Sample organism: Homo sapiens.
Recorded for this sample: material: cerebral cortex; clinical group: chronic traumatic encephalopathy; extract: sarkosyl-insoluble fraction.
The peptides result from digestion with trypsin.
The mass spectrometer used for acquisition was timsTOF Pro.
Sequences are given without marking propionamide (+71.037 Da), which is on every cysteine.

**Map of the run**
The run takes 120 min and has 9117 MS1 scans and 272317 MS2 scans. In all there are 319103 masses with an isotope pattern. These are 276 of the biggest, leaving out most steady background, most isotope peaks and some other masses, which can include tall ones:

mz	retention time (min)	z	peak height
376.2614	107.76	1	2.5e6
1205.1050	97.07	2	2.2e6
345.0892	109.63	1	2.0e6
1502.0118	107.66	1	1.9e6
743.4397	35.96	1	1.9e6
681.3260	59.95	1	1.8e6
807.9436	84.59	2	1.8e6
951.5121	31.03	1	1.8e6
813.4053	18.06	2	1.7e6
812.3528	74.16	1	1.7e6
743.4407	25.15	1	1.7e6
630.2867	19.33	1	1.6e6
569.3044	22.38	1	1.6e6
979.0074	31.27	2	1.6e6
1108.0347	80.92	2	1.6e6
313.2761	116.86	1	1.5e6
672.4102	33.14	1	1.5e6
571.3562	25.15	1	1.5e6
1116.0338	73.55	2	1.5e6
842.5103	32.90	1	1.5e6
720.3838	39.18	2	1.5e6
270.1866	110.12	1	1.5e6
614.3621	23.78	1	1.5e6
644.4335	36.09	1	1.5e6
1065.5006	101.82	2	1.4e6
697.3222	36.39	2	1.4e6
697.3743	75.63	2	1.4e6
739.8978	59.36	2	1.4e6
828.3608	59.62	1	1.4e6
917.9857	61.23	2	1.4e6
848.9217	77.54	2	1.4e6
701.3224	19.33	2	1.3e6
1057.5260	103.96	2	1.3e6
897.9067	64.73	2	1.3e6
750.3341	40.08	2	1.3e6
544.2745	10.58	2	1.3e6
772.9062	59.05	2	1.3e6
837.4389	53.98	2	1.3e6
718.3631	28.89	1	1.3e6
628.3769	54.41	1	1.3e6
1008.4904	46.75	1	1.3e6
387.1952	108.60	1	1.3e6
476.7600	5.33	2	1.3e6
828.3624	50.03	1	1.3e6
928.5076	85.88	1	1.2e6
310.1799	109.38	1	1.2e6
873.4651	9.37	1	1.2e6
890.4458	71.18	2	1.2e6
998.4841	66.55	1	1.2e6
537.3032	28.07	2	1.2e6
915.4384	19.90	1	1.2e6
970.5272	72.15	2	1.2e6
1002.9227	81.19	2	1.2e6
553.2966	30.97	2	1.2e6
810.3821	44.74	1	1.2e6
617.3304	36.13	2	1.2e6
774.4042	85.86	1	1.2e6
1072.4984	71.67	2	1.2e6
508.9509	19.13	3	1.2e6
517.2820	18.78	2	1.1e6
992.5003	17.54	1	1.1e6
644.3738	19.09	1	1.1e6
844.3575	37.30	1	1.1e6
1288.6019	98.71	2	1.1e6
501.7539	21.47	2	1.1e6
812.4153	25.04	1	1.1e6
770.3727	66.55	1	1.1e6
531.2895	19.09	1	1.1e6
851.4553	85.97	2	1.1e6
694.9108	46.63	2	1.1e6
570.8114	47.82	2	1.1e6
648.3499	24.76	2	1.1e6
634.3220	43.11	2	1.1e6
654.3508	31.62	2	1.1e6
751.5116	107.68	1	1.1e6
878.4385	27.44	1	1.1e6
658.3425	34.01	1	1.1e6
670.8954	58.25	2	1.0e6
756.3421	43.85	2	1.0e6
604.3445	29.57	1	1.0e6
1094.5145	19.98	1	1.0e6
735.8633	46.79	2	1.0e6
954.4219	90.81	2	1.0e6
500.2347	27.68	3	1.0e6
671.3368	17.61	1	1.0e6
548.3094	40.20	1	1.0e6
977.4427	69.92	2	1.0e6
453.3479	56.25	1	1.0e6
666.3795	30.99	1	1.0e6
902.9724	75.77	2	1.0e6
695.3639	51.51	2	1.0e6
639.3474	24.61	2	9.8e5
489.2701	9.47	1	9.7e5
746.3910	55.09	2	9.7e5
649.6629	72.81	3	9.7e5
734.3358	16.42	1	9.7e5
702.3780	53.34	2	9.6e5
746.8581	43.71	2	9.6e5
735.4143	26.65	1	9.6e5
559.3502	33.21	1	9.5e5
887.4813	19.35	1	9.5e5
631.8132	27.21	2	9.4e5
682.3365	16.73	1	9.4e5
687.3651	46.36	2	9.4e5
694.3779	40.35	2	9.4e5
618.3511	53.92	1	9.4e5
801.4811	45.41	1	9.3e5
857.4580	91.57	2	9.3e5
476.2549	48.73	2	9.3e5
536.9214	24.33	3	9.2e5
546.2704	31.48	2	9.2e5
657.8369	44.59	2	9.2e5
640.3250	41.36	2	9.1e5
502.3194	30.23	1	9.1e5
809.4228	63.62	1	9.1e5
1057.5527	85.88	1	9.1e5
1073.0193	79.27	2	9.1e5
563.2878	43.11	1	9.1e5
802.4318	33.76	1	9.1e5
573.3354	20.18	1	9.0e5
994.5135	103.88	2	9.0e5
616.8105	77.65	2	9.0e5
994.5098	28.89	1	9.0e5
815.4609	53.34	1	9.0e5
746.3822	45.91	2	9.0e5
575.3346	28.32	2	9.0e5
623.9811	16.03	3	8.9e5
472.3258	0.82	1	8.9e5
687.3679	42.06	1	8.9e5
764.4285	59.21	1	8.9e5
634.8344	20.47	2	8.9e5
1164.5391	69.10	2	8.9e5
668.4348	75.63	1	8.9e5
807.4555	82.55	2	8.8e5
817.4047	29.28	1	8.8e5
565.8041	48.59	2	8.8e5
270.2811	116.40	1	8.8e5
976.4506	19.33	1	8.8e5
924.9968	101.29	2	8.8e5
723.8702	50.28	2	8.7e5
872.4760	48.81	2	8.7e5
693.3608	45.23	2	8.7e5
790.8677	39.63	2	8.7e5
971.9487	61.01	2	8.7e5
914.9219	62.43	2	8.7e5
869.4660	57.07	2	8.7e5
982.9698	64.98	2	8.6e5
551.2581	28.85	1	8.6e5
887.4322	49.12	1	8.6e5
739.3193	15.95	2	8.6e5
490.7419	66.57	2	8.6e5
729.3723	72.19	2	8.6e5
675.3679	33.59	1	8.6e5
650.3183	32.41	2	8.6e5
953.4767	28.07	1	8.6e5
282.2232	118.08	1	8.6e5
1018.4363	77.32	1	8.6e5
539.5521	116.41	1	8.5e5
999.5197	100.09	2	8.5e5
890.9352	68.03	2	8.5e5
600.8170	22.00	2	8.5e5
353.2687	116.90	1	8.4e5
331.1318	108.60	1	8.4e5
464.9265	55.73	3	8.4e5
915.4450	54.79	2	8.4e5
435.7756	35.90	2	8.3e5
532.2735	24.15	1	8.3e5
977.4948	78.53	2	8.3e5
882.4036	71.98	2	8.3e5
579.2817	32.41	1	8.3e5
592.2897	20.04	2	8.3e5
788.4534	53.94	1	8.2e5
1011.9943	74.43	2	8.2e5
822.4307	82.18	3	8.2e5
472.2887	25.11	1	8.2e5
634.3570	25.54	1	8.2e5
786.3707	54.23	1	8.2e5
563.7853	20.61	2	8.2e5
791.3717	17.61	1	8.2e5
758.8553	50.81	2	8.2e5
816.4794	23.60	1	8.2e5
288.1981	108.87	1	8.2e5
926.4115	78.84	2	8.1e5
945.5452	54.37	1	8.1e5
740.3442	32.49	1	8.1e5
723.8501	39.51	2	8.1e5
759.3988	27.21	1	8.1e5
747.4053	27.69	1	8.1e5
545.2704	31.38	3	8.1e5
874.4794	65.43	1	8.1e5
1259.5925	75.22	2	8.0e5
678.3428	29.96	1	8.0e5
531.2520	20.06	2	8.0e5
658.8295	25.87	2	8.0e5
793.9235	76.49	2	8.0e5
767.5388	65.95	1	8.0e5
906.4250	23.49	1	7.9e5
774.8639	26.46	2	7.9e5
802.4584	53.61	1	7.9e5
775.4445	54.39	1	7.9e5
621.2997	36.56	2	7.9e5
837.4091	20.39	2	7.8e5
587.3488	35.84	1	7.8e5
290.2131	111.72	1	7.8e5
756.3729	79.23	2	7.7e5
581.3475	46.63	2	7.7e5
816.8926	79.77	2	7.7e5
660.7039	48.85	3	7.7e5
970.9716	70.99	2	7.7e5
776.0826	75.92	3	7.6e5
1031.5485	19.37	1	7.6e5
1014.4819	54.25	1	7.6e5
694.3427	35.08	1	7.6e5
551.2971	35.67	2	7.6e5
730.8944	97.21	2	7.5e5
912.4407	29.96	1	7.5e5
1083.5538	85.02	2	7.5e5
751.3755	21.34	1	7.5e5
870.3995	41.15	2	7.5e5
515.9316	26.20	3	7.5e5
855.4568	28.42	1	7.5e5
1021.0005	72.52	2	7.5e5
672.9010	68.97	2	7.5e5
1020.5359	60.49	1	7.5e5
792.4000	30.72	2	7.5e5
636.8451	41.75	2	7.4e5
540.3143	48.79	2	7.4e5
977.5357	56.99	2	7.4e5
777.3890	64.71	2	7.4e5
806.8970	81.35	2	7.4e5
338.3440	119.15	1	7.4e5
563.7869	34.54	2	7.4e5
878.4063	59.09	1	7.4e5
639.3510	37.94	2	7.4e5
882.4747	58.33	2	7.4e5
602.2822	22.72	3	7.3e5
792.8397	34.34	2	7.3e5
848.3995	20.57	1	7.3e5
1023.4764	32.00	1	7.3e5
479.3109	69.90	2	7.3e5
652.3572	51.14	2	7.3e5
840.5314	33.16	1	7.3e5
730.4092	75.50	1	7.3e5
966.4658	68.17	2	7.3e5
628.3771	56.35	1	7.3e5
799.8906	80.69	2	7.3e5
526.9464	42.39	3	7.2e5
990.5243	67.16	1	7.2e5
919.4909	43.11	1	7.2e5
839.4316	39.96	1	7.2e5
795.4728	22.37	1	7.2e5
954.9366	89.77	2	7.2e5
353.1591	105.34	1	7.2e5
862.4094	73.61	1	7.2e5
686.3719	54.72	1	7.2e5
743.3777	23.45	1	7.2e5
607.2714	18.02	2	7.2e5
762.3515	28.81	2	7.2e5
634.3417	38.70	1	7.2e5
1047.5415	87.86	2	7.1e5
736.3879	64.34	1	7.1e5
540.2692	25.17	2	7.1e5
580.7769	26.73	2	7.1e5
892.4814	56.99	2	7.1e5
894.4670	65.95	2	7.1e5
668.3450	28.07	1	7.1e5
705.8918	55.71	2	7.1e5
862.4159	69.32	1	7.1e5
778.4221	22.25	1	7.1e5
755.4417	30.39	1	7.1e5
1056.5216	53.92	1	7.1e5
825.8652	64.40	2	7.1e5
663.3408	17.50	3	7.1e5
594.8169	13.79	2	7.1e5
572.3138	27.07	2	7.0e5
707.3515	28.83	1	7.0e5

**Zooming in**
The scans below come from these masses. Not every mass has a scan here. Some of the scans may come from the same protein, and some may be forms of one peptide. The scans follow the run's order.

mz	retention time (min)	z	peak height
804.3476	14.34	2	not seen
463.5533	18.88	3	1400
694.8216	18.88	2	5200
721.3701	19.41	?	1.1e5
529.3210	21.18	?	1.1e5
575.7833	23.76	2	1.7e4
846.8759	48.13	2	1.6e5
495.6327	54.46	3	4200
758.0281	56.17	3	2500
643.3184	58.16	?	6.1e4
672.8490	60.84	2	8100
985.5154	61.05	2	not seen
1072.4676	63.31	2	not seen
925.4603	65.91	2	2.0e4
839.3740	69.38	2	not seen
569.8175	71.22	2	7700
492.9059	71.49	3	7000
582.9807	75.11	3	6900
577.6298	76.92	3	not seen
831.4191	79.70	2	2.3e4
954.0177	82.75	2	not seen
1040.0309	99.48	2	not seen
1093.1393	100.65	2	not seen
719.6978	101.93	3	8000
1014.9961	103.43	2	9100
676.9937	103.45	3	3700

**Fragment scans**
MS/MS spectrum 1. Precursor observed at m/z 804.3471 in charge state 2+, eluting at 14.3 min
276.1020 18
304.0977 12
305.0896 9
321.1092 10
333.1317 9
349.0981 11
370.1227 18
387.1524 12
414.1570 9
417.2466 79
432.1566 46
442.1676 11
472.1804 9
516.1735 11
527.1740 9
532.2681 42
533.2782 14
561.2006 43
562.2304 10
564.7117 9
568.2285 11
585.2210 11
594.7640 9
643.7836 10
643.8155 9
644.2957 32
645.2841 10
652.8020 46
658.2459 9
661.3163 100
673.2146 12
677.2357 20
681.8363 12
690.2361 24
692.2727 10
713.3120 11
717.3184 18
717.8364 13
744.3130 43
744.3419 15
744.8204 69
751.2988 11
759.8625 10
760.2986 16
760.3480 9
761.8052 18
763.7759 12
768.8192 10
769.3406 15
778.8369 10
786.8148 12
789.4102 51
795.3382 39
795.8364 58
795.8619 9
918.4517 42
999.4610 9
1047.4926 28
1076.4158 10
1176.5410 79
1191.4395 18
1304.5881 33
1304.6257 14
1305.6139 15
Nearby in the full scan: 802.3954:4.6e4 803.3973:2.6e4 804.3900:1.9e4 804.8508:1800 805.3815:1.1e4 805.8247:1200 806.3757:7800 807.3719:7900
Peak labels: 276.1020 = a2 | 304.0977 = b2 | 387.1524 = int EQE | 417.2466 = y3 | 432.1566 = b3 | 532.2681 = y4 | 561.2006 = b4 | 644.2957 = y5-17 | 652.8020 = y10^2 | 661.3163 = y5 | 673.2146 = b5-17 | 690.2361 = b5 | 717.3184 = y11^2 | 789.4102 = y6 | 795.3382 = p-18^2 | 795.8364 = p-17^2 | 918.4517 = y7 | 1047.4926 = y8 | 1076.4158 = b8 | 1176.5410 = y9 | 1191.4395 = b9 | 1304.5881 = y10
Peptide call: CEQEEEKEDLER, 99%
Protein: Rab3 GTPase-activating protein catalytic subunit (RAB3GAP1, Q15042)

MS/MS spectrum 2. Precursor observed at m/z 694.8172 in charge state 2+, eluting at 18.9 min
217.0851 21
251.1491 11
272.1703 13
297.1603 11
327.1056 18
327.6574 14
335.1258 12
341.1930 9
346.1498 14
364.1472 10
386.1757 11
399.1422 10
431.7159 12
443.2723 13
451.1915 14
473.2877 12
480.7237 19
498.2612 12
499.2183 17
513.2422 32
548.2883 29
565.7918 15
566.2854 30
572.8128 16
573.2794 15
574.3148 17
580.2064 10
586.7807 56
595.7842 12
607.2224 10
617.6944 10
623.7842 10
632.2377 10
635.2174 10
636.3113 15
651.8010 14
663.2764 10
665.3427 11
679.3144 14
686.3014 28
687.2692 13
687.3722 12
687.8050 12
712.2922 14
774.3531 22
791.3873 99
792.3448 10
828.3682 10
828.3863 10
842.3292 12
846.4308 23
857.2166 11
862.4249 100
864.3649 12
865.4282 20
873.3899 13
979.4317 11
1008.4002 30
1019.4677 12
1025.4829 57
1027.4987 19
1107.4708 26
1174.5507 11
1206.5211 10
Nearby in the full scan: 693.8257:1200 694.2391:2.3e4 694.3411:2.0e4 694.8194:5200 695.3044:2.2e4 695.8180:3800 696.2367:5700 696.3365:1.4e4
Peak labels: 217.0851 = b2 | 364.1472 = b3 | 431.7159 = y7^2 | 513.2422 = y8^2 | 548.2883 = y4 | 586.7807 = y9^2 | 686.3014 = p-17^2 | 712.2922 = b6 | 774.3531 = y6-17 | 791.3873 = y6 | 862.4249 = y7 | 1025.4829 = y8
Peptide call: SEFYANEACKR, 99%
Protein: Acyl-coenzyme A thioesterase 1 (ACOT1, Q86TX2) (or a close relative)

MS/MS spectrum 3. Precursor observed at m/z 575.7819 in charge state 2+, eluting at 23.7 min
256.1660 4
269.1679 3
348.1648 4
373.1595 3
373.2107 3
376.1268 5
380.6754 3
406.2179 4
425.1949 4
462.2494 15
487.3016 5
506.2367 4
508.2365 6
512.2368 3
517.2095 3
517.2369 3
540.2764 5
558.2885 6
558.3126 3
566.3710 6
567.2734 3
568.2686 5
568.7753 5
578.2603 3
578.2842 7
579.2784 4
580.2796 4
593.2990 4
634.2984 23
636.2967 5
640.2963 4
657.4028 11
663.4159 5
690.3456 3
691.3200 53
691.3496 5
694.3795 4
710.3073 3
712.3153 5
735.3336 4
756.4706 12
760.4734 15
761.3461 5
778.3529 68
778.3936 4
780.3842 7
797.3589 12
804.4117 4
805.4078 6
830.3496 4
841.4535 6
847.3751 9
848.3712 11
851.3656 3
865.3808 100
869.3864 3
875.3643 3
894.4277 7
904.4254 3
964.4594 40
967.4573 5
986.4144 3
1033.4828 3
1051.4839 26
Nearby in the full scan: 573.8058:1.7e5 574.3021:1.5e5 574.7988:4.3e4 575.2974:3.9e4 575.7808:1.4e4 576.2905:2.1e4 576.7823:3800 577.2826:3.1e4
Peak labels: 373.2107 = b4 | 380.6754 = y7-18^2 | 462.2494 = y3 | 517.2369 = y10-18^2 | 634.2984 = y5 | 691.3200 = y6 | 778.3529 = y7 | 847.3751 = y8-18 | 865.3808 = y8 | 964.4594 = y9 | 1033.4828 = y10-18 | 1051.4839 = y10
Peptide call: VSVSSGGDCIR, 99%
Protein: Laminin subunit alpha-2 (LAMA2, P24043)

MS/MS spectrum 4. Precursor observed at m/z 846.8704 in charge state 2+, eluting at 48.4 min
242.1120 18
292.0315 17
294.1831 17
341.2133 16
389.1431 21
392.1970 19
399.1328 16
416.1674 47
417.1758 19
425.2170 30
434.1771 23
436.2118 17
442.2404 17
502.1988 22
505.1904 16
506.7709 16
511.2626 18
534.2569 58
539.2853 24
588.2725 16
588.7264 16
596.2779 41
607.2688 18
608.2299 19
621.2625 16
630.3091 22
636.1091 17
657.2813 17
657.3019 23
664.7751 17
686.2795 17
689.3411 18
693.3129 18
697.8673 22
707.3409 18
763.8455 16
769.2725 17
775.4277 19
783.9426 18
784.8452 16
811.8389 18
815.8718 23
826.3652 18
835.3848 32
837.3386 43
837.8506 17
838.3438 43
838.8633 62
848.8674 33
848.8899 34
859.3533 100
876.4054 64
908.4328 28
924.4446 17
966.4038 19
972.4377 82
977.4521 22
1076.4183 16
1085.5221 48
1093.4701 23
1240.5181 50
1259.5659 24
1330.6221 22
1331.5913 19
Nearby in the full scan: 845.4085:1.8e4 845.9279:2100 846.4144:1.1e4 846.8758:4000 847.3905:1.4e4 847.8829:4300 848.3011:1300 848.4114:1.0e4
Peak labels: 294.1831 = y2 | 416.1674 = b4-18 | 434.1771 = b4 | 534.2569 = y9-18^2 | 657.2813 = y5 | 657.3019 = b6-64 | 837.8506 = p-18^2 | 838.3438 = p-17^2 | 859.3533 = y7 | 972.4377 = y8 | 1085.5221 = y9 | 1259.5659 = y10 | 1330.6221 = y11
Peptide call: M[+15.9949]QSACLLSDM[+15.9949]ESFK, 99%
Protein: Rab3 GTPase-activating protein catalytic subunit (RAB3GAP1, Q15042)

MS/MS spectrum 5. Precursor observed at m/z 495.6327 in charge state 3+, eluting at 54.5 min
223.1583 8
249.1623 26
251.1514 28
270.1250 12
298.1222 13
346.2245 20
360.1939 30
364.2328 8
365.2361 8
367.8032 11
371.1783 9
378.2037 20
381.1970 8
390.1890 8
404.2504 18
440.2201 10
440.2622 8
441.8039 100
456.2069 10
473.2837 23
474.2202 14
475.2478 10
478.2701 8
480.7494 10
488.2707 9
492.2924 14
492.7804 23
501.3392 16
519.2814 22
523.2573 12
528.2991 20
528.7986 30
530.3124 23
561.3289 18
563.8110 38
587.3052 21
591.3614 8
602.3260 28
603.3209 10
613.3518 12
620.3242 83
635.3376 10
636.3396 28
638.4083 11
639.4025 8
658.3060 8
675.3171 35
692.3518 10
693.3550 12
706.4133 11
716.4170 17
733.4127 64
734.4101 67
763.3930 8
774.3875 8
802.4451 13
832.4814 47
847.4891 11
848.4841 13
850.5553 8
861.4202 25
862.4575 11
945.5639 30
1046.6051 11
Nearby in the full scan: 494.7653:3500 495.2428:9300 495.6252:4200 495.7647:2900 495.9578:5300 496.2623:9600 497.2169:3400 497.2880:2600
Peak labels: 223.1583 = a2 | 251.1514 = b2 | 346.2245 = b3-18 | 364.2328 = b3 | 371.1783 = int PCV | 492.7804 = b8^2 | 501.3392 = y5 | 519.2814 = b9-18^2 | 528.2991 = b9^2 | 561.3289 = y10^2 | 563.8110 = b10^2 | 613.3518 = b11^2 | 635.3376 = b5 | 638.4083 = y6 | 706.4133 = a6 | 734.4101 = b6 | 847.4891 = b7 | 850.5553 = y8
Peptide call: HLLPCVIHAAVLK, 99%
Protein: Rab3 GTPase-activating protein catalytic subunit (RAB3GAP1, Q15042)
Likely also present: YLYTLVITDKEK [z=3] - 404.2504 = y3 | 440.2201 = b3 | 620.3242 = y5 | 733.4127 = y6 | 832.4814 = y7 | 945.5639 = y8

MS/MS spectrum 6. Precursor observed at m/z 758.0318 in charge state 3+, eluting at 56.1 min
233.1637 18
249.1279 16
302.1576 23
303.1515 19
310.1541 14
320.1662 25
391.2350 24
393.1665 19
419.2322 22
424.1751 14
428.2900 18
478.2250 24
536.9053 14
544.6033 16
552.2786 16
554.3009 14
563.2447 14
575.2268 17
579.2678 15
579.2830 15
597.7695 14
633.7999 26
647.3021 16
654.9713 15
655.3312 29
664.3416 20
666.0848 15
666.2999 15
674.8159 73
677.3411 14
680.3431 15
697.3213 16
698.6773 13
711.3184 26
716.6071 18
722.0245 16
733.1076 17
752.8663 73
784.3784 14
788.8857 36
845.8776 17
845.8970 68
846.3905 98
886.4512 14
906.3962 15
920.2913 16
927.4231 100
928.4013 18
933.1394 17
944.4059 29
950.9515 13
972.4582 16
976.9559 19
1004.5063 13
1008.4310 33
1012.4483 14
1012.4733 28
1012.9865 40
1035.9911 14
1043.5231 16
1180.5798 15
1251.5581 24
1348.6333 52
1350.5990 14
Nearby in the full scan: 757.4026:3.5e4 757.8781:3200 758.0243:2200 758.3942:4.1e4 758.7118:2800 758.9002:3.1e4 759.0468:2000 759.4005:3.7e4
Peak labels: 249.1279 = b2 | 320.1662 = b3 | 391.2350 = a4 | 419.2322 = b4 | 579.2678 = int PGHLC | 597.7695 = y9^2 | 655.3312 = y5 | 666.2999 = y11-17^2 | 674.8159 = y11^2 | 697.3213 = b6 | 752.8663 = y13^2 | 845.8970 = y15^2 | 927.4231 = y16^2 | 944.4059 = y7 | 976.9559 = y17^2 | 1012.4733 = y18^2 | 1251.5581 = y10 | 1348.6333 = y11
Peptide call: FTAVYDAGVPGHLCDGQWHK, 99%
Protein: Laminin subunit alpha-2 (LAMA2, P24043)

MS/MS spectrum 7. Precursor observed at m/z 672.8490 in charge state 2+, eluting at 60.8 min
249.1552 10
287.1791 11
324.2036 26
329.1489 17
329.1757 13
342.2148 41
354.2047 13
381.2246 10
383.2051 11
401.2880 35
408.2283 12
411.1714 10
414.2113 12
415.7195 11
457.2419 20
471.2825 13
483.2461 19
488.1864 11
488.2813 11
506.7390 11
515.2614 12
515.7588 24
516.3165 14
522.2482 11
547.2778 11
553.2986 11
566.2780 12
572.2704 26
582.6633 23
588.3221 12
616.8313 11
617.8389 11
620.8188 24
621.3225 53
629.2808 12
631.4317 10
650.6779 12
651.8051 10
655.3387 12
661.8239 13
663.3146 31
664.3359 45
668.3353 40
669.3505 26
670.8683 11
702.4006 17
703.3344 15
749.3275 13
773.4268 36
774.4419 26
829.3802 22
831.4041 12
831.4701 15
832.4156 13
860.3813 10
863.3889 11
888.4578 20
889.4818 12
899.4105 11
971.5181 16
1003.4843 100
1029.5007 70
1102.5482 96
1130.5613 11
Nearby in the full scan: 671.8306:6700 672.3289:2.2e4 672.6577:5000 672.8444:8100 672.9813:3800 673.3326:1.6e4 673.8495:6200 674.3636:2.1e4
Peak labels: 324.2036 = b3-18 | 342.2148 = b3 | 401.2880 = y3 | 457.2419 = b4 | 516.3165 = y4 | 572.2704 = b5 | 664.3359 = p-17^2 | 702.4006 = y5 | 773.4268 = y6 | 829.3802 = b7 | 888.4578 = y7 | 1003.4843 = y8 | 1102.5482 = y9
Peptide call: NKVDDAWDLLR, 99%
Protein: Laminin subunit alpha-2 (LAMA2, P24043)

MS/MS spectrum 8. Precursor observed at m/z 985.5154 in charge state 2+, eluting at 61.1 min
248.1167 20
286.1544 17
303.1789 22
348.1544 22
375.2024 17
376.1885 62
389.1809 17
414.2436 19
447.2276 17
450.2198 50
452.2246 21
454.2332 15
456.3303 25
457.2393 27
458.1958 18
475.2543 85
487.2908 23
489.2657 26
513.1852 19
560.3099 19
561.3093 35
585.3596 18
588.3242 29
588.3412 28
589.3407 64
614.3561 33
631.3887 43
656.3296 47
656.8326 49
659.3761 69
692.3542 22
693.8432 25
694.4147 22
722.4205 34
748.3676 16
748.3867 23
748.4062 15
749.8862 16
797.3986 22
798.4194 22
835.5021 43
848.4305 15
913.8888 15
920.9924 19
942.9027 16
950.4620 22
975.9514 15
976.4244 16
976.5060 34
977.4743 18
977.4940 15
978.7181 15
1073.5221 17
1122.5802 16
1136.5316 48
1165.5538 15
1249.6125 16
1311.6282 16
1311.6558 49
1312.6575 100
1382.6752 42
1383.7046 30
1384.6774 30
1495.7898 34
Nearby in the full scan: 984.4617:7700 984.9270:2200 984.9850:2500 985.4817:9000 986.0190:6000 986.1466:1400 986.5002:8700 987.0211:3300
Peak labels: 376.1885 = b3 | 450.2198 = y4 | 457.2393 = b4-18 | 475.2543 = b4 | 588.3412 = b5 | 656.3296 = y13^2 | 656.8326 = y13^2 M+1 | 659.3761 = b6 | 748.3867 = y15^2 | 848.4305 = y8 | 920.9924 = y18^2 | 976.5060 = p-18^2 | 1122.5802 = b11 | 1311.6558 = y13 | 1382.6752 = y14 | 1495.7898 = y15
Peptide call: EFVVIAPAAHSDAVLSESK, 90%
Protein: Rab3 GTPase-activating protein catalytic subunit (RAB3GAP1, Q15042)
Likely also present: LASTLVHLGEYQAAVDGAR [z=2] - 303.1789 = y3 | 585.3596 = b6 | 722.4205 = b7 | 835.5021 = b8 | 950.4620 = y9 | 1136.5316 = y11 | 1249.6125 = y12

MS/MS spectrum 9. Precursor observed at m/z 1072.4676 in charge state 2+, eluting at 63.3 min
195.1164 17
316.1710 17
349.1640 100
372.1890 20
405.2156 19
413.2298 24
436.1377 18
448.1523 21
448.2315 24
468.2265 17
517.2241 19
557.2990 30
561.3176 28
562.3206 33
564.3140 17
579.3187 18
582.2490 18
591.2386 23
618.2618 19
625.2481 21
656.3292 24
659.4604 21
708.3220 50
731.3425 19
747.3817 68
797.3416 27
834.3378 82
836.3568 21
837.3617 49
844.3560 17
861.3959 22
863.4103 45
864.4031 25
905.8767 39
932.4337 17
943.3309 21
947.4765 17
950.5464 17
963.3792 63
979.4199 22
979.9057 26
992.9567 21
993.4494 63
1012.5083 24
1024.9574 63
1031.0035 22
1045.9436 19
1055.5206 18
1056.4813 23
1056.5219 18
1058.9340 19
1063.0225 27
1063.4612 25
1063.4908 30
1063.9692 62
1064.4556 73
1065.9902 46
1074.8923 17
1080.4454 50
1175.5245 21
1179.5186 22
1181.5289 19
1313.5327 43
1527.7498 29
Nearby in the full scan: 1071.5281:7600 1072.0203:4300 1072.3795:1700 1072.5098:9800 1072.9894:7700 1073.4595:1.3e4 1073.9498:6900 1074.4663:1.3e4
Peak labels: 316.1710 = b3-18 | 349.1640 = y2 | 405.2156 = b4 | 448.2315 = y3 | 561.3176 = y4 | 708.3220 = b7 | 747.3817 = y6 | 837.3617 = b8 | 905.8767 = y16^2 | 979.4199 = y17^2 | 993.4494 = y8 | 1063.4612 = p-18^2 | 1063.9692 = p-17^2 | 1080.4454 = b10 | 1179.5186 = y10
Peptide call: VSFASTDEQDAMDGELVCR, 99%
Protein: Exportin-7 (XPO7, Q9UIA9)

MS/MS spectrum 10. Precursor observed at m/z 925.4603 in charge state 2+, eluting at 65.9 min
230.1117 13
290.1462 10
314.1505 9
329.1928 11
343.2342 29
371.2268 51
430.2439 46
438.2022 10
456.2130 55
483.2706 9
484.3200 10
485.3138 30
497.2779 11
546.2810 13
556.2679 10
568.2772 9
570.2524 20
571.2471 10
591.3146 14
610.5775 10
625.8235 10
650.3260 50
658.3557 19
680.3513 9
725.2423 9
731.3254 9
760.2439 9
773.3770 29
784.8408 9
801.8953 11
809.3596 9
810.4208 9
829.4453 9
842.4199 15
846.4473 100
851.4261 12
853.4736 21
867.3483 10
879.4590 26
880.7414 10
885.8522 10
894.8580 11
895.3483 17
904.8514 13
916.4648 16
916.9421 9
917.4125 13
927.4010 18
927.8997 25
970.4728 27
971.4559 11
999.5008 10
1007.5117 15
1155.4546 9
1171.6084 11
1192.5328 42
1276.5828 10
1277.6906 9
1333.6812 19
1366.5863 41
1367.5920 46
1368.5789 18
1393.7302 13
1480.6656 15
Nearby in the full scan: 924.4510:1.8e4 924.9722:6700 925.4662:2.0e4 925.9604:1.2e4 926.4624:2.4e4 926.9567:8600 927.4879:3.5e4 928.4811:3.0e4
Peak labels: 329.1928 = y3 | 343.2342 = a4 | 371.2268 = b4 | 430.2439 = y4 | 484.3200 = b5 | 650.3260 = y6 | 658.3557 = b6 | 731.3254 = y13-18^2 | 773.3770 = b7 | 846.4473 = y8 | 916.9421 = p-17^2 | 1192.5328 = y11 | 1366.5863 = y12 | 1367.5920 = y12 M+1
Peptide call: SLGLICDGCPVGYTGPR, 99%
Protein: Laminin subunit alpha-2 (LAMA2, P24043)

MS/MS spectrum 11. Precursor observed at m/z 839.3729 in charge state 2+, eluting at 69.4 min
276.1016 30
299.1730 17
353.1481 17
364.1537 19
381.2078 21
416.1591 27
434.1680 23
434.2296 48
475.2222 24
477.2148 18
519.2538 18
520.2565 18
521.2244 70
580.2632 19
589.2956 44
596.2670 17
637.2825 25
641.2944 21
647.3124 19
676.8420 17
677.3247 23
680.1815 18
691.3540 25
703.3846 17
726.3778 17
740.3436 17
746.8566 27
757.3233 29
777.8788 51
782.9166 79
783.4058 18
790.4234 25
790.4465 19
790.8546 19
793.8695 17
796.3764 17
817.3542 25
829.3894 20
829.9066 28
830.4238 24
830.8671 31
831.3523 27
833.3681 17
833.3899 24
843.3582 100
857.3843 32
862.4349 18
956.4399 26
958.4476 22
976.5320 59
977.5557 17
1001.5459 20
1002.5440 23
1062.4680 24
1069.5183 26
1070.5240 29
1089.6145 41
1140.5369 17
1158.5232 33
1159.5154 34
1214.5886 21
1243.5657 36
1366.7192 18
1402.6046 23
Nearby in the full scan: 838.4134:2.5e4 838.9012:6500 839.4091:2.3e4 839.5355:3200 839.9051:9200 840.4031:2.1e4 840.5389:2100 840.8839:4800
Peak labels: 276.1016 = b2 | 381.2078 = y3 | 416.1591 = b4-18 | 434.1680 = b4 | 641.2944 = y5 | 817.3542 = b7-17 | 843.3582 = y7 | 956.4399 = y8 | 1069.5183 = y9 | 1070.5240 = y9 M+1 | 1243.5657 = y10
Peptide call: M[+15.9949]QSACLLSDMESFK selected as M+1, 99%
Protein: Rab3 GTPase-activating protein catalytic subunit (RAB3GAP1, Q15042)

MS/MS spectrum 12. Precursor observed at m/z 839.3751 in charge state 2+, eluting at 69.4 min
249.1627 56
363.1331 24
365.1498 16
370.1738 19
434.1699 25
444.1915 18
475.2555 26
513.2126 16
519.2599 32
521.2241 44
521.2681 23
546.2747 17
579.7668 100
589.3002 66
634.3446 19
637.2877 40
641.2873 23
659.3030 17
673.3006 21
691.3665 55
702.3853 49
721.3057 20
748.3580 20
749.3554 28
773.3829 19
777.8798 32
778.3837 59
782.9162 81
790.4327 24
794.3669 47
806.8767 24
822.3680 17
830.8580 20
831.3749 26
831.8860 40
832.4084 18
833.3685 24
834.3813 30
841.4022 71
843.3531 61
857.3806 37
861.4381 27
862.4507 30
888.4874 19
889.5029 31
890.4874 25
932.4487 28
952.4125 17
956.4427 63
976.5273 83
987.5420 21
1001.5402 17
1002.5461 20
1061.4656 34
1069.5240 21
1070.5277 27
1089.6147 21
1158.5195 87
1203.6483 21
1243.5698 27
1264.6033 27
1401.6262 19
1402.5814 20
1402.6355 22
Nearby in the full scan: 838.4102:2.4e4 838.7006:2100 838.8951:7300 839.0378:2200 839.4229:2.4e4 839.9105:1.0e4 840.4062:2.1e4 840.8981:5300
Peak labels: 363.1331 = b3 | 370.1738 = b4-64 | 434.1699 = b4 | 641.2873 = y5 | 721.3057 = b6 | 834.3813 = b7 | 843.3531 = y7 | 956.4427 = y8 | 1069.5240 = y9 | 1070.5277 = y9 M+1 | 1243.5698 = y10 | 1401.6262 = y12 | 1402.6355 = y12 M+1
Peptide call: M[+15.9949]QSACLLSDMESFK selected as M+1, 90%
Protein: Rab3 GTPase-activating protein catalytic subunit (RAB3GAP1, Q15042)

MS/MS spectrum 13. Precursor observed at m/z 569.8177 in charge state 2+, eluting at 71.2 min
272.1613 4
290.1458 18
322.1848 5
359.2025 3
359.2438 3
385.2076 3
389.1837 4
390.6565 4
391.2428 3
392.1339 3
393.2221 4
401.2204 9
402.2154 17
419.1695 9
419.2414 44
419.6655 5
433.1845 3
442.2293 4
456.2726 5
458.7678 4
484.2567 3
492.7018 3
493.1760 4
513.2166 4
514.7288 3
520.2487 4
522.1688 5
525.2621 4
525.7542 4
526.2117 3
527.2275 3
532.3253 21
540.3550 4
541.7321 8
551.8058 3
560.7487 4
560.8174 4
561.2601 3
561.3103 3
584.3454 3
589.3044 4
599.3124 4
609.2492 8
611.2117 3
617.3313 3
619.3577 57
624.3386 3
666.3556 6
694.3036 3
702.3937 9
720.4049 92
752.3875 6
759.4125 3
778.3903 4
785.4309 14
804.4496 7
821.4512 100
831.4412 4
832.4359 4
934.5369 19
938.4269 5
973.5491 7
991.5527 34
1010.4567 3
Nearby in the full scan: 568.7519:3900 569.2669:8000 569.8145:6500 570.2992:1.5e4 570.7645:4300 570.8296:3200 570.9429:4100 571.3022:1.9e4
Peak labels: 272.1613 = int GLT | 322.1848 = y2 | 401.2204 = b4-18 | 402.2154 = y3-17 | 419.2414 = y3 | 458.7678 = y8-18^2 | 532.3253 = y4 | 560.8174 = p-18^2 | 561.3103 = p-17^2 | 589.3044 = b6-18 | 619.3577 = y5 | 821.4512 = y7 | 934.5369 = y8 | 973.5491 = y9-18 | 991.5527 = y9
Peptide call: FGLTTSIPFR, 99%
Protein: Laminin subunit alpha-2 (LAMA2, P24043)

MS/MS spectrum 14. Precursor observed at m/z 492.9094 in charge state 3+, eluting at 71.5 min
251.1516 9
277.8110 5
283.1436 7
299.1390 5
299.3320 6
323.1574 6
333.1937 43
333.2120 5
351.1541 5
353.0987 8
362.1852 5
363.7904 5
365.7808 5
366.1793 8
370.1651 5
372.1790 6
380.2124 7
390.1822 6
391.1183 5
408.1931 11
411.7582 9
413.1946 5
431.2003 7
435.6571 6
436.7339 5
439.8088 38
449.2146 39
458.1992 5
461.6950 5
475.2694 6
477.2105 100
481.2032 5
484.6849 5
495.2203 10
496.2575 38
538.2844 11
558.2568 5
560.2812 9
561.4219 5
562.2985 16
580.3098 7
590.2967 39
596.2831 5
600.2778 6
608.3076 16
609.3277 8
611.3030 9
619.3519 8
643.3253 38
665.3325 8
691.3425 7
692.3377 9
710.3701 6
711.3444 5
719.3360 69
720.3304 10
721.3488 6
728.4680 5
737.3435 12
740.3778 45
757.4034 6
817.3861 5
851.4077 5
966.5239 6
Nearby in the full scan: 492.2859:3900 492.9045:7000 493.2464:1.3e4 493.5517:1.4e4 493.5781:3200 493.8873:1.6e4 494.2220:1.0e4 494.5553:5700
Peak labels: 251.1516 = int LH | 333.1937 = y2 | 362.1852 = y5-17^2 | 366.1793 = int DLH | 408.1931 = int PFY | 477.2105 = b4-18 | 495.2203 = b4 | 496.2575 = y3 | 560.2812 = y8^2 | 580.3098 = a5 | 590.2967 = b5-18 | 608.3076 = b5 | 643.3253 = y4 | 665.3325 = y10-18^2 | 719.3360 = b6-18 | 737.3435 = b6 | 740.3778 = y5 | 851.4077 = y6-18
Peptide call: EDLHLEPFYWK, 99%
Protein: Laminin subunit alpha-2 (LAMA2, P24043)

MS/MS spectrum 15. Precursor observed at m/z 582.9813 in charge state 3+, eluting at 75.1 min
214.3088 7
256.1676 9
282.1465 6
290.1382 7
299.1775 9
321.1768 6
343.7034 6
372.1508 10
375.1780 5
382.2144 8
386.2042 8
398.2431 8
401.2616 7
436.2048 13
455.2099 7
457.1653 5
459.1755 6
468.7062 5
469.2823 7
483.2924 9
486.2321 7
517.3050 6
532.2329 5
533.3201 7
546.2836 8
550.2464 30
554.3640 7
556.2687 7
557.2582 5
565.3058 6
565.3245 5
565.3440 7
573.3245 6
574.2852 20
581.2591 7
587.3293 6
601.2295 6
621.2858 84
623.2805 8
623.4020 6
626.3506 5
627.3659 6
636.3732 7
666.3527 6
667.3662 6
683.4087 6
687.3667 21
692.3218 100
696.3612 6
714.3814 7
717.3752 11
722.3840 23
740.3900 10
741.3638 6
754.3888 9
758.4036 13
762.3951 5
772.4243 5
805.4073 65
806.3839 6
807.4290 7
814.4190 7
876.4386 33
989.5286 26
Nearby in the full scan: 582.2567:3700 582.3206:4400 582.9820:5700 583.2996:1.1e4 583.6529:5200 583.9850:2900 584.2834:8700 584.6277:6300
Peak labels: 256.1676 = int ALA | 290.1382 = b3 | 321.1768 = y3 | 372.1508 = int AAND | 386.2042 = int TAVN | 398.2431 = int AVNL | 436.2048 = y4 | 532.2329 = y5-18 | 550.2464 = y5 | 556.2687 = b6-18 | 557.2582 = b6-17 | 574.2852 = b6 | 587.3293 = y12^2 | 621.2858 = y6 | 687.3667 = b7 | 692.3218 = y7 | 740.3900 = b8-18 | 758.4036 = b8 | 805.4073 = y8 | 876.4386 = y9 | 989.5286 = y10
Peptide call: STTAVNLALALAANDSSK, 99%
Protein: Iron-sulfur cluster transfer protein NUBPL (NUBPL, Q8TB37)

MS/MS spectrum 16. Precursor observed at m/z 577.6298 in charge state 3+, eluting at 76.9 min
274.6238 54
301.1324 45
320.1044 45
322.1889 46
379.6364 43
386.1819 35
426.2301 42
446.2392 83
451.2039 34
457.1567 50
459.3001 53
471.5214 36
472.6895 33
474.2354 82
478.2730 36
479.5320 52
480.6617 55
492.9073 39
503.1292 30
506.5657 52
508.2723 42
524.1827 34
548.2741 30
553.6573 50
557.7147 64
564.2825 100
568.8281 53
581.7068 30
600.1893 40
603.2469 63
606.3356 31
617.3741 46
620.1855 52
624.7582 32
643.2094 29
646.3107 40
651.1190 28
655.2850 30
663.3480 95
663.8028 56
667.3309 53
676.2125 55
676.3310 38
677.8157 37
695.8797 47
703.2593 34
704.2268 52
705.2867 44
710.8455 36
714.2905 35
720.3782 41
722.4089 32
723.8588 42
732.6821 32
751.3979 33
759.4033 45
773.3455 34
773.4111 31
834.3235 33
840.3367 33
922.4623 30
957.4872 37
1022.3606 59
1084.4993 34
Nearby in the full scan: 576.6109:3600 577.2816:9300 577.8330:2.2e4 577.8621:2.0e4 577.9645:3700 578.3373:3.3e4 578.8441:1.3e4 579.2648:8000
Peak labels: 451.2039 = y3 | 478.2730 = b5 | 564.2825 = y4 | 646.3107 = y5-17 | 663.3480 = y5
Peptide call: GVAHLWQEFVLEM[+15.9949]R, 90%
Protein: Rab3 GTPase-activating protein catalytic subunit (RAB3GAP1, Q15042)

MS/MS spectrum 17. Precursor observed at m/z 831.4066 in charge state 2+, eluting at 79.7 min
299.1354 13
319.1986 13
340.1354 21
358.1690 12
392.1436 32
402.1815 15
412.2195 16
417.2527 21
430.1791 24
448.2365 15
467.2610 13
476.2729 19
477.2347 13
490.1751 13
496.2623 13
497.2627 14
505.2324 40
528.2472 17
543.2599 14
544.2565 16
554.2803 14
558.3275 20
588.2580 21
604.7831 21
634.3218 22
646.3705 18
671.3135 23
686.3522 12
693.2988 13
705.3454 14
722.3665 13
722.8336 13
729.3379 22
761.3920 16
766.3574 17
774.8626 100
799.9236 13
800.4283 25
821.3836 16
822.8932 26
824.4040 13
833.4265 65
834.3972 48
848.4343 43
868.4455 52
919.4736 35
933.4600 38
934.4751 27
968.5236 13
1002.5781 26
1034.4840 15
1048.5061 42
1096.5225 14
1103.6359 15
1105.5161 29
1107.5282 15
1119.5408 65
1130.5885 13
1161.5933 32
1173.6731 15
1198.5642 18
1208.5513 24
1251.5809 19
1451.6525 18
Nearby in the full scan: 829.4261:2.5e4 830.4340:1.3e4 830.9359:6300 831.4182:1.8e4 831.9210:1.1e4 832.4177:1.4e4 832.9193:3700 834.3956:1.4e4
Peak labels: 299.1354 = int PSN | 319.1986 = y3 | 412.2195 = b4 | 448.2365 = y4 | 543.2599 = b5 | 634.3218 = y5 | 705.3454 = y6 | 729.3379 = b6 | 766.3574 = y13-17^2 | 774.8626 = y13^2 | 822.8932 = p-17^2 | 834.3972 = y7 | 933.4600 = y8 | 1119.5408 = y9 | 1451.6525 = y12
Peptide call: IPSNMWVEAWETAK, 99%
Protein: Rab3 GTPase-activating protein catalytic subunit (RAB3GAP1, Q15042)

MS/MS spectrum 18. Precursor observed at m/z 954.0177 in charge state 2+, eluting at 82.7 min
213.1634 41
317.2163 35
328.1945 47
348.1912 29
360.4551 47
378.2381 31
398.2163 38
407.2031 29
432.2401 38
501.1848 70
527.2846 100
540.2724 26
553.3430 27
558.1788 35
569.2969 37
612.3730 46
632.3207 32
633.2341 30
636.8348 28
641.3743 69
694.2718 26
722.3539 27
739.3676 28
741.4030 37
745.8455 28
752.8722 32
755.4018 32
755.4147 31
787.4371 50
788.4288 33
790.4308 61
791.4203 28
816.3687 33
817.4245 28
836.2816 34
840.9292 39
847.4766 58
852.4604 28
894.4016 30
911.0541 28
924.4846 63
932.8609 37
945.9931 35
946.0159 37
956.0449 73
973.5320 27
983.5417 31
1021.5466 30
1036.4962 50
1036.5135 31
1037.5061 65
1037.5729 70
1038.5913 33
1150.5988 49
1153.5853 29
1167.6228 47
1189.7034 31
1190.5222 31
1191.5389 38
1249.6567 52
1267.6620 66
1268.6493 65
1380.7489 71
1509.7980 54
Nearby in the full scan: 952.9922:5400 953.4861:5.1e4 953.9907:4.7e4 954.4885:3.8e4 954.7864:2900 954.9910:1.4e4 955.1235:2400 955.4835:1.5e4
Peak labels: 317.2163 = y3 | 432.2401 = y4 | 527.2846 = b5 | 641.3743 = y6-18 | 741.4030 = b7 | 787.4371 = y7 | 790.4308 = y14^2 | 852.4604 = b8-18 | 924.4846 = y8 | 983.5417 = b9 | 1037.5729 = y9 | 1249.6567 = y11-18 | 1267.6620 = y11 | 1380.7489 = y12
Peptide call: DVLAQITELHQNLDGLK, 99%
Protein: Laminin subunit alpha-2 (LAMA2, P24043)

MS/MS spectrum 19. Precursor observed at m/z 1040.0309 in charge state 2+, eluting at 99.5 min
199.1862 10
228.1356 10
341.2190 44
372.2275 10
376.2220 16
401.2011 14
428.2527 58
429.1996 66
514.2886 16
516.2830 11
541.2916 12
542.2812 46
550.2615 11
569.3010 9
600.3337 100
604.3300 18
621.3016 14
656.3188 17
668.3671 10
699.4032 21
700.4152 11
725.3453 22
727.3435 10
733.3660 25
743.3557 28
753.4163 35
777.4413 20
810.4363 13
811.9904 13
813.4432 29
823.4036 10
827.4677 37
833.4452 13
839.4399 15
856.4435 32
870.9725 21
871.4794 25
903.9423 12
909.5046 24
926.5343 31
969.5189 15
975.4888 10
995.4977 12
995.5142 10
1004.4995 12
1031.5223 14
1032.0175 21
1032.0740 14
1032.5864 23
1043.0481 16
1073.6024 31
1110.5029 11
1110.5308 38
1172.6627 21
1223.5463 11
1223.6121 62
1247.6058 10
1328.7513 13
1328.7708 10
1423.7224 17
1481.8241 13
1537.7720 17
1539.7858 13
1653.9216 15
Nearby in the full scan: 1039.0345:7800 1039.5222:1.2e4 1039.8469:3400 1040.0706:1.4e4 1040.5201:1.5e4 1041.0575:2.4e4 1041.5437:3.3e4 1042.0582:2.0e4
Peak labels: 376.2220 = y3 | 401.2011 = a4 | 428.2527 = int INSI | 429.1996 = b4 | 514.2886 = a5 | 542.2812 = b5 | 604.3300 = y5 | 656.3188 = b6 | 725.3453 = b7-18 | 733.3660 = y6 | 743.3557 = b7 | 856.4435 = b8 | 969.5189 = b9 | 995.4977 = y8 | 1031.5223 = p-17^2 | 1032.0175 = p-17^2 M+1 | 1110.5308 = y9 | 1223.6121 = y10 | 1247.6058 = b11 | 1423.7224 = y12 | 1537.7720 = y13
Peptide call: LADEINSIIDYVEDIQTK, 99%
Protein: Laminin subunit alpha-2 (LAMA2, P24043)

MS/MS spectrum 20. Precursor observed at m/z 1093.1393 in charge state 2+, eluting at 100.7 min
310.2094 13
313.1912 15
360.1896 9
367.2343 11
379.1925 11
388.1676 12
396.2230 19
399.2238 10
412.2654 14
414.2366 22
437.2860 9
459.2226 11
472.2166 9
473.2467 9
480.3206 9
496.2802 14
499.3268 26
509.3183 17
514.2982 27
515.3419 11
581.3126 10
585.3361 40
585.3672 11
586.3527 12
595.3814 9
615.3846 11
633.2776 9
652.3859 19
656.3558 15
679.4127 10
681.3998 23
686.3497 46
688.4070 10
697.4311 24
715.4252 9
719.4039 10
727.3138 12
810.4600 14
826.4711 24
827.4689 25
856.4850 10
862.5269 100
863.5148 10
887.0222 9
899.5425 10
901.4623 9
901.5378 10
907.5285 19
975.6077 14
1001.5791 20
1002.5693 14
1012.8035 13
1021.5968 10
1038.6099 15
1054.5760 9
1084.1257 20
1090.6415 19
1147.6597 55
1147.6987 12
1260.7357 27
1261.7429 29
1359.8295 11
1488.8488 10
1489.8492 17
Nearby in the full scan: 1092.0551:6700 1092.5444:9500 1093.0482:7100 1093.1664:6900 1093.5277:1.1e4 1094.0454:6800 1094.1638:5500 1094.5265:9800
Peak labels: 313.1912 = b3 | 396.2230 = b4-18 | 399.2238 = int GLEV | 414.2366 = b4 | 509.3183 = b5-18 | 652.3859 = y5 | 679.4127 = b7-18 | 697.4311 = b7 | 826.4711 = b8 | 827.4689 = b16-17^2 | 862.5269 = y7 | 907.5285 = b9-18 | 975.6077 = y8 | 1021.5968 = b10-17 | 1038.6099 = b10 | 1084.1257 = p-18^2 | 1090.6415 = y9 | 1147.6597 = y10 | 1260.7357 = y11 | 1261.7429 = y11 M+1 | 1359.8295 = y12 | 1488.8488 = y13 | 1489.8492 = y13 M+1
Peptide call: LAQTLGLEVLGDIPLHLNIR, 99%
Protein: Iron-sulfur cluster transfer protein NUBPL (NUBPL, Q8TB37)

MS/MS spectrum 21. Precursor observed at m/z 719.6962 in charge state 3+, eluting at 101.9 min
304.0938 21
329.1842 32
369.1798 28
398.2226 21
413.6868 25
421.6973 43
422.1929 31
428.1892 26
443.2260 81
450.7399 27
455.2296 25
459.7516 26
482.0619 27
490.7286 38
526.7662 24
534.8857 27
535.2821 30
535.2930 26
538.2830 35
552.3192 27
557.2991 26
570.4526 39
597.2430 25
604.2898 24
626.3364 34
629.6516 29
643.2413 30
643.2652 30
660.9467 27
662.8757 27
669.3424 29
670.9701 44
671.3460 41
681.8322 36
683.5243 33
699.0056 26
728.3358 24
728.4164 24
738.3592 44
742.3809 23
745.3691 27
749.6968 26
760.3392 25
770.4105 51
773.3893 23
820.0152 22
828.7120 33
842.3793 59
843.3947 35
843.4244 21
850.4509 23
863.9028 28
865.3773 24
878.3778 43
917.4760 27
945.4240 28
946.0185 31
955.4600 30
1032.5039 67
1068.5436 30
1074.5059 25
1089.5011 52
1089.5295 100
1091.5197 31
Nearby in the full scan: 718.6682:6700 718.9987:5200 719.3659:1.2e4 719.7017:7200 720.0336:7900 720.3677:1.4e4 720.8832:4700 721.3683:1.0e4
Peak labels: 329.1842 = b3 | 421.6973 = b7^2 | 443.2260 = b4 | 626.3364 = int PQCLL | 671.3460 = y5 | 745.3691 = y12^2 | 770.4105 = y6 | 842.3793 = b7 | 917.4760 = y7 | 955.4600 = b8 | 1032.5039 = y8 | 1068.5436 = b9 | 1089.5295 = y9
Peptide call: KAENPQCLLGDFVTEFFK, 99%
Protein: Rab3 GTPase-activating protein catalytic subunit (RAB3GAP1, Q15042)

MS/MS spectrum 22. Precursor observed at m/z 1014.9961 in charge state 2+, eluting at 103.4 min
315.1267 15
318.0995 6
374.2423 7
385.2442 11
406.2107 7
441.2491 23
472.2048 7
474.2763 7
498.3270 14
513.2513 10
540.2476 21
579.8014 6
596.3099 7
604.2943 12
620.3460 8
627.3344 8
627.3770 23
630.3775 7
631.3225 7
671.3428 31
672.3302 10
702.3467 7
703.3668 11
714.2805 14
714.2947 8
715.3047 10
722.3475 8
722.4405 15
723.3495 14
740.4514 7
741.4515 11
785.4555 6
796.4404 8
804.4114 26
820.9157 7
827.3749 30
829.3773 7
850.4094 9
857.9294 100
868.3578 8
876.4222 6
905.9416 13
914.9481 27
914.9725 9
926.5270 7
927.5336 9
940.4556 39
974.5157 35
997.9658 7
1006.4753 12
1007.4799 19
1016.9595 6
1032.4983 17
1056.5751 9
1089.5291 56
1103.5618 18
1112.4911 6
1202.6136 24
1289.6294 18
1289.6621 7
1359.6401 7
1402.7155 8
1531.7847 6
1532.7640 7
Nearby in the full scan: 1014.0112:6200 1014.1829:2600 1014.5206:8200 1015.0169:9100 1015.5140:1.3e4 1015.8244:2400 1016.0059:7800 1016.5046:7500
Compared with scan 21, the neutral mass is about 128.09 Da lighter. Recurring here: scan 21's y5, y8 and y9. Moved by the same mass: that scan's b7 to 714.2805 (b6 here), b8 to 827.3749 (b7 here), b9 to 940.4556 (b8 here).
Peak labels: 315.1267 = b3 | 441.2491 = y3 | 513.2513 = int PQCL | 540.2476 = b5 | 671.3428 = y5 | 714.2805 = b6 | 827.3749 = b7 | 857.9294 = y14^2 | 905.9416 = y15-18^2 | 914.9481 = y15^2 | 940.4556 = b8 | 1006.4753 = p-17^2 | 1032.4983 = y8 | 1089.5291 = y9 | 1112.4911 = b10 | 1202.6136 = y10
Peptide call: AENPQCLLGDFVTEFFK, 99%
Protein: Rab3 GTPase-activating protein catalytic subunit (RAB3GAP1, Q15042)
Likely also present: GLTLIELWEGLTVDDVQK [z=2] - 374.2423 = y3 | 385.2442 = b4 | 498.3270 = b5 | 604.2943 = y5 | 703.3668 = y6 | 740.4514 = b7 | 804.4114 = y7 | 974.5157 = y9 | 1103.5618 = y10 | 1289.6294 = y11 | 1402.7155 = y12

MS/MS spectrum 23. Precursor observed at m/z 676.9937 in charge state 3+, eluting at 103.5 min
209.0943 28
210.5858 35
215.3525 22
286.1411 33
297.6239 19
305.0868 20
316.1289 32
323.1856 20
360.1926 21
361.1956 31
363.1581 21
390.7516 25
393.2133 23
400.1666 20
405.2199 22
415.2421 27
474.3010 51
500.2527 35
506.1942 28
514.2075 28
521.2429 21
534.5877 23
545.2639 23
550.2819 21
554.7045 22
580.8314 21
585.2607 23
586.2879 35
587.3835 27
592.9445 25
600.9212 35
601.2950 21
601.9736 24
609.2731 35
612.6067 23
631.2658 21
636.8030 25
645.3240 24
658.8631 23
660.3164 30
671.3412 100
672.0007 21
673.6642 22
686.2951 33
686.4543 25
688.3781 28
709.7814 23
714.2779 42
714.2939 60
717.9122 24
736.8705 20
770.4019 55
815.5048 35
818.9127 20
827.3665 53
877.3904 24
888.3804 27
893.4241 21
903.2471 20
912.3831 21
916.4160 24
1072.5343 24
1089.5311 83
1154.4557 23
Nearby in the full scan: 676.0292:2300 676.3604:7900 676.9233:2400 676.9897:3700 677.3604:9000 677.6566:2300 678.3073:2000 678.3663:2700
Same neutral mass as scan 22, in a different charge state and at about the same time. Recurring here: scan 22's b6, b7, y5 and y9.
Peak labels: 286.1411 = int LGD | 400.1666 = int PQC | 514.2075 = int NPQC | 545.2639 = y9^2 | 671.3412 = y5 | 686.2951 = a6 | 714.2939 = b6 | 736.8705 = y12-17^2 | 770.4019 = y6 | 827.3665 = b7 | 1089.5311 = y9
Peptide call: AENPQCLLGDFVTEFFK, 90%
Protein: Rab3 GTPase-activating protein catalytic subunit (RAB3GAP1, Q15042)

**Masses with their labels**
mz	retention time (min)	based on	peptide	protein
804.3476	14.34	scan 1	CEQEEEKEDLER	RAB3GAP1
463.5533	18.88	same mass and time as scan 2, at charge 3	SEFYANEACKR	ACOT1 (or a close relative)
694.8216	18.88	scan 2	SEFYANEACKR	ACOT1 (or a close relative)
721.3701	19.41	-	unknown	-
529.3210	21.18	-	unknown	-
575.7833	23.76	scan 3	VSVSSGGDCIR	LAMA2
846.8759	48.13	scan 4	M[+15.9949]QSACLLSDM[+15.9949]ESFK	RAB3GAP1
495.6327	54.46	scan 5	HLLPCVIHAAVLK	RAB3GAP1
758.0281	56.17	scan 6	FTAVYDAGVPGHLCDGQWHK	LAMA2
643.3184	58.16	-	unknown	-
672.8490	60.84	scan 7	NKVDDAWDLLR	LAMA2
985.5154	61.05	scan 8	EFVVIAPAAHSDAVLSESK	RAB3GAP1
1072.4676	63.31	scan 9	VSFASTDEQDAMDGELVCR	XPO7
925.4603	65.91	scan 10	SLGLICDGCPVGYTGPR	LAMA2
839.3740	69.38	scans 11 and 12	M[+15.9949]QSACLLSDMESFK selected as M+1	RAB3GAP1
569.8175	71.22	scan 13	FGLTTSIPFR	LAMA2
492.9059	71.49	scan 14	EDLHLEPFYWK	LAMA2
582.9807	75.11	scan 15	STTAVNLALALAANDSSK	NUBPL
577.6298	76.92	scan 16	GVAHLWQEFVLEM[+15.9949]R	RAB3GAP1
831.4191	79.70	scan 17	IPSNMWVEAWETAK	RAB3GAP1
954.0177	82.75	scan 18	DVLAQITELHQNLDGLK	LAMA2
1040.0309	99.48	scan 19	LADEINSIIDYVEDIQTK	LAMA2
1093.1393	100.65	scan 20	LAQTLGLEVLGDIPLHLNIR	NUBPL
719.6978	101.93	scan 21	KAENPQCLLGDFVTEFFK	RAB3GAP1
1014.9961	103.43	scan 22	AENPQCLLGDFVTEFFK	RAB3GAP1
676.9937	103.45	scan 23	AENPQCLLGDFVTEFFK	RAB3GAP1

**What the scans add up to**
- Scans 1, 4, 5, 8, 11, 12, 16, 17, 21, 22 and 23: 8 peptides of Rab3 GTPase-activating protein catalytic subunit (RAB3GAP1, Q15042). These scans cover residues 126-144, 316-333, 476-489, 674-687, 731-744, 779-791 and 858-869 of its 981 residues.
- Scans 3, 6, 7, 10, 13, 14, 18 and 19: 8 peptides of Laminin subunit alpha-2 (LAMA2, P24043). These scans cover residues 827-843, 1226-1236, 1781-1791, 1845-1862, 2050-2066, 2146-2156, 3008-3027 and 3076-3085 of its 3122 residues.
- Scans 15 and 20: 2 peptides of Iron-sulfur cluster transfer protein NUBPL (NUBPL, Q8TB37). These scans cover residues 82-99 and 262-281 of its 319 residues.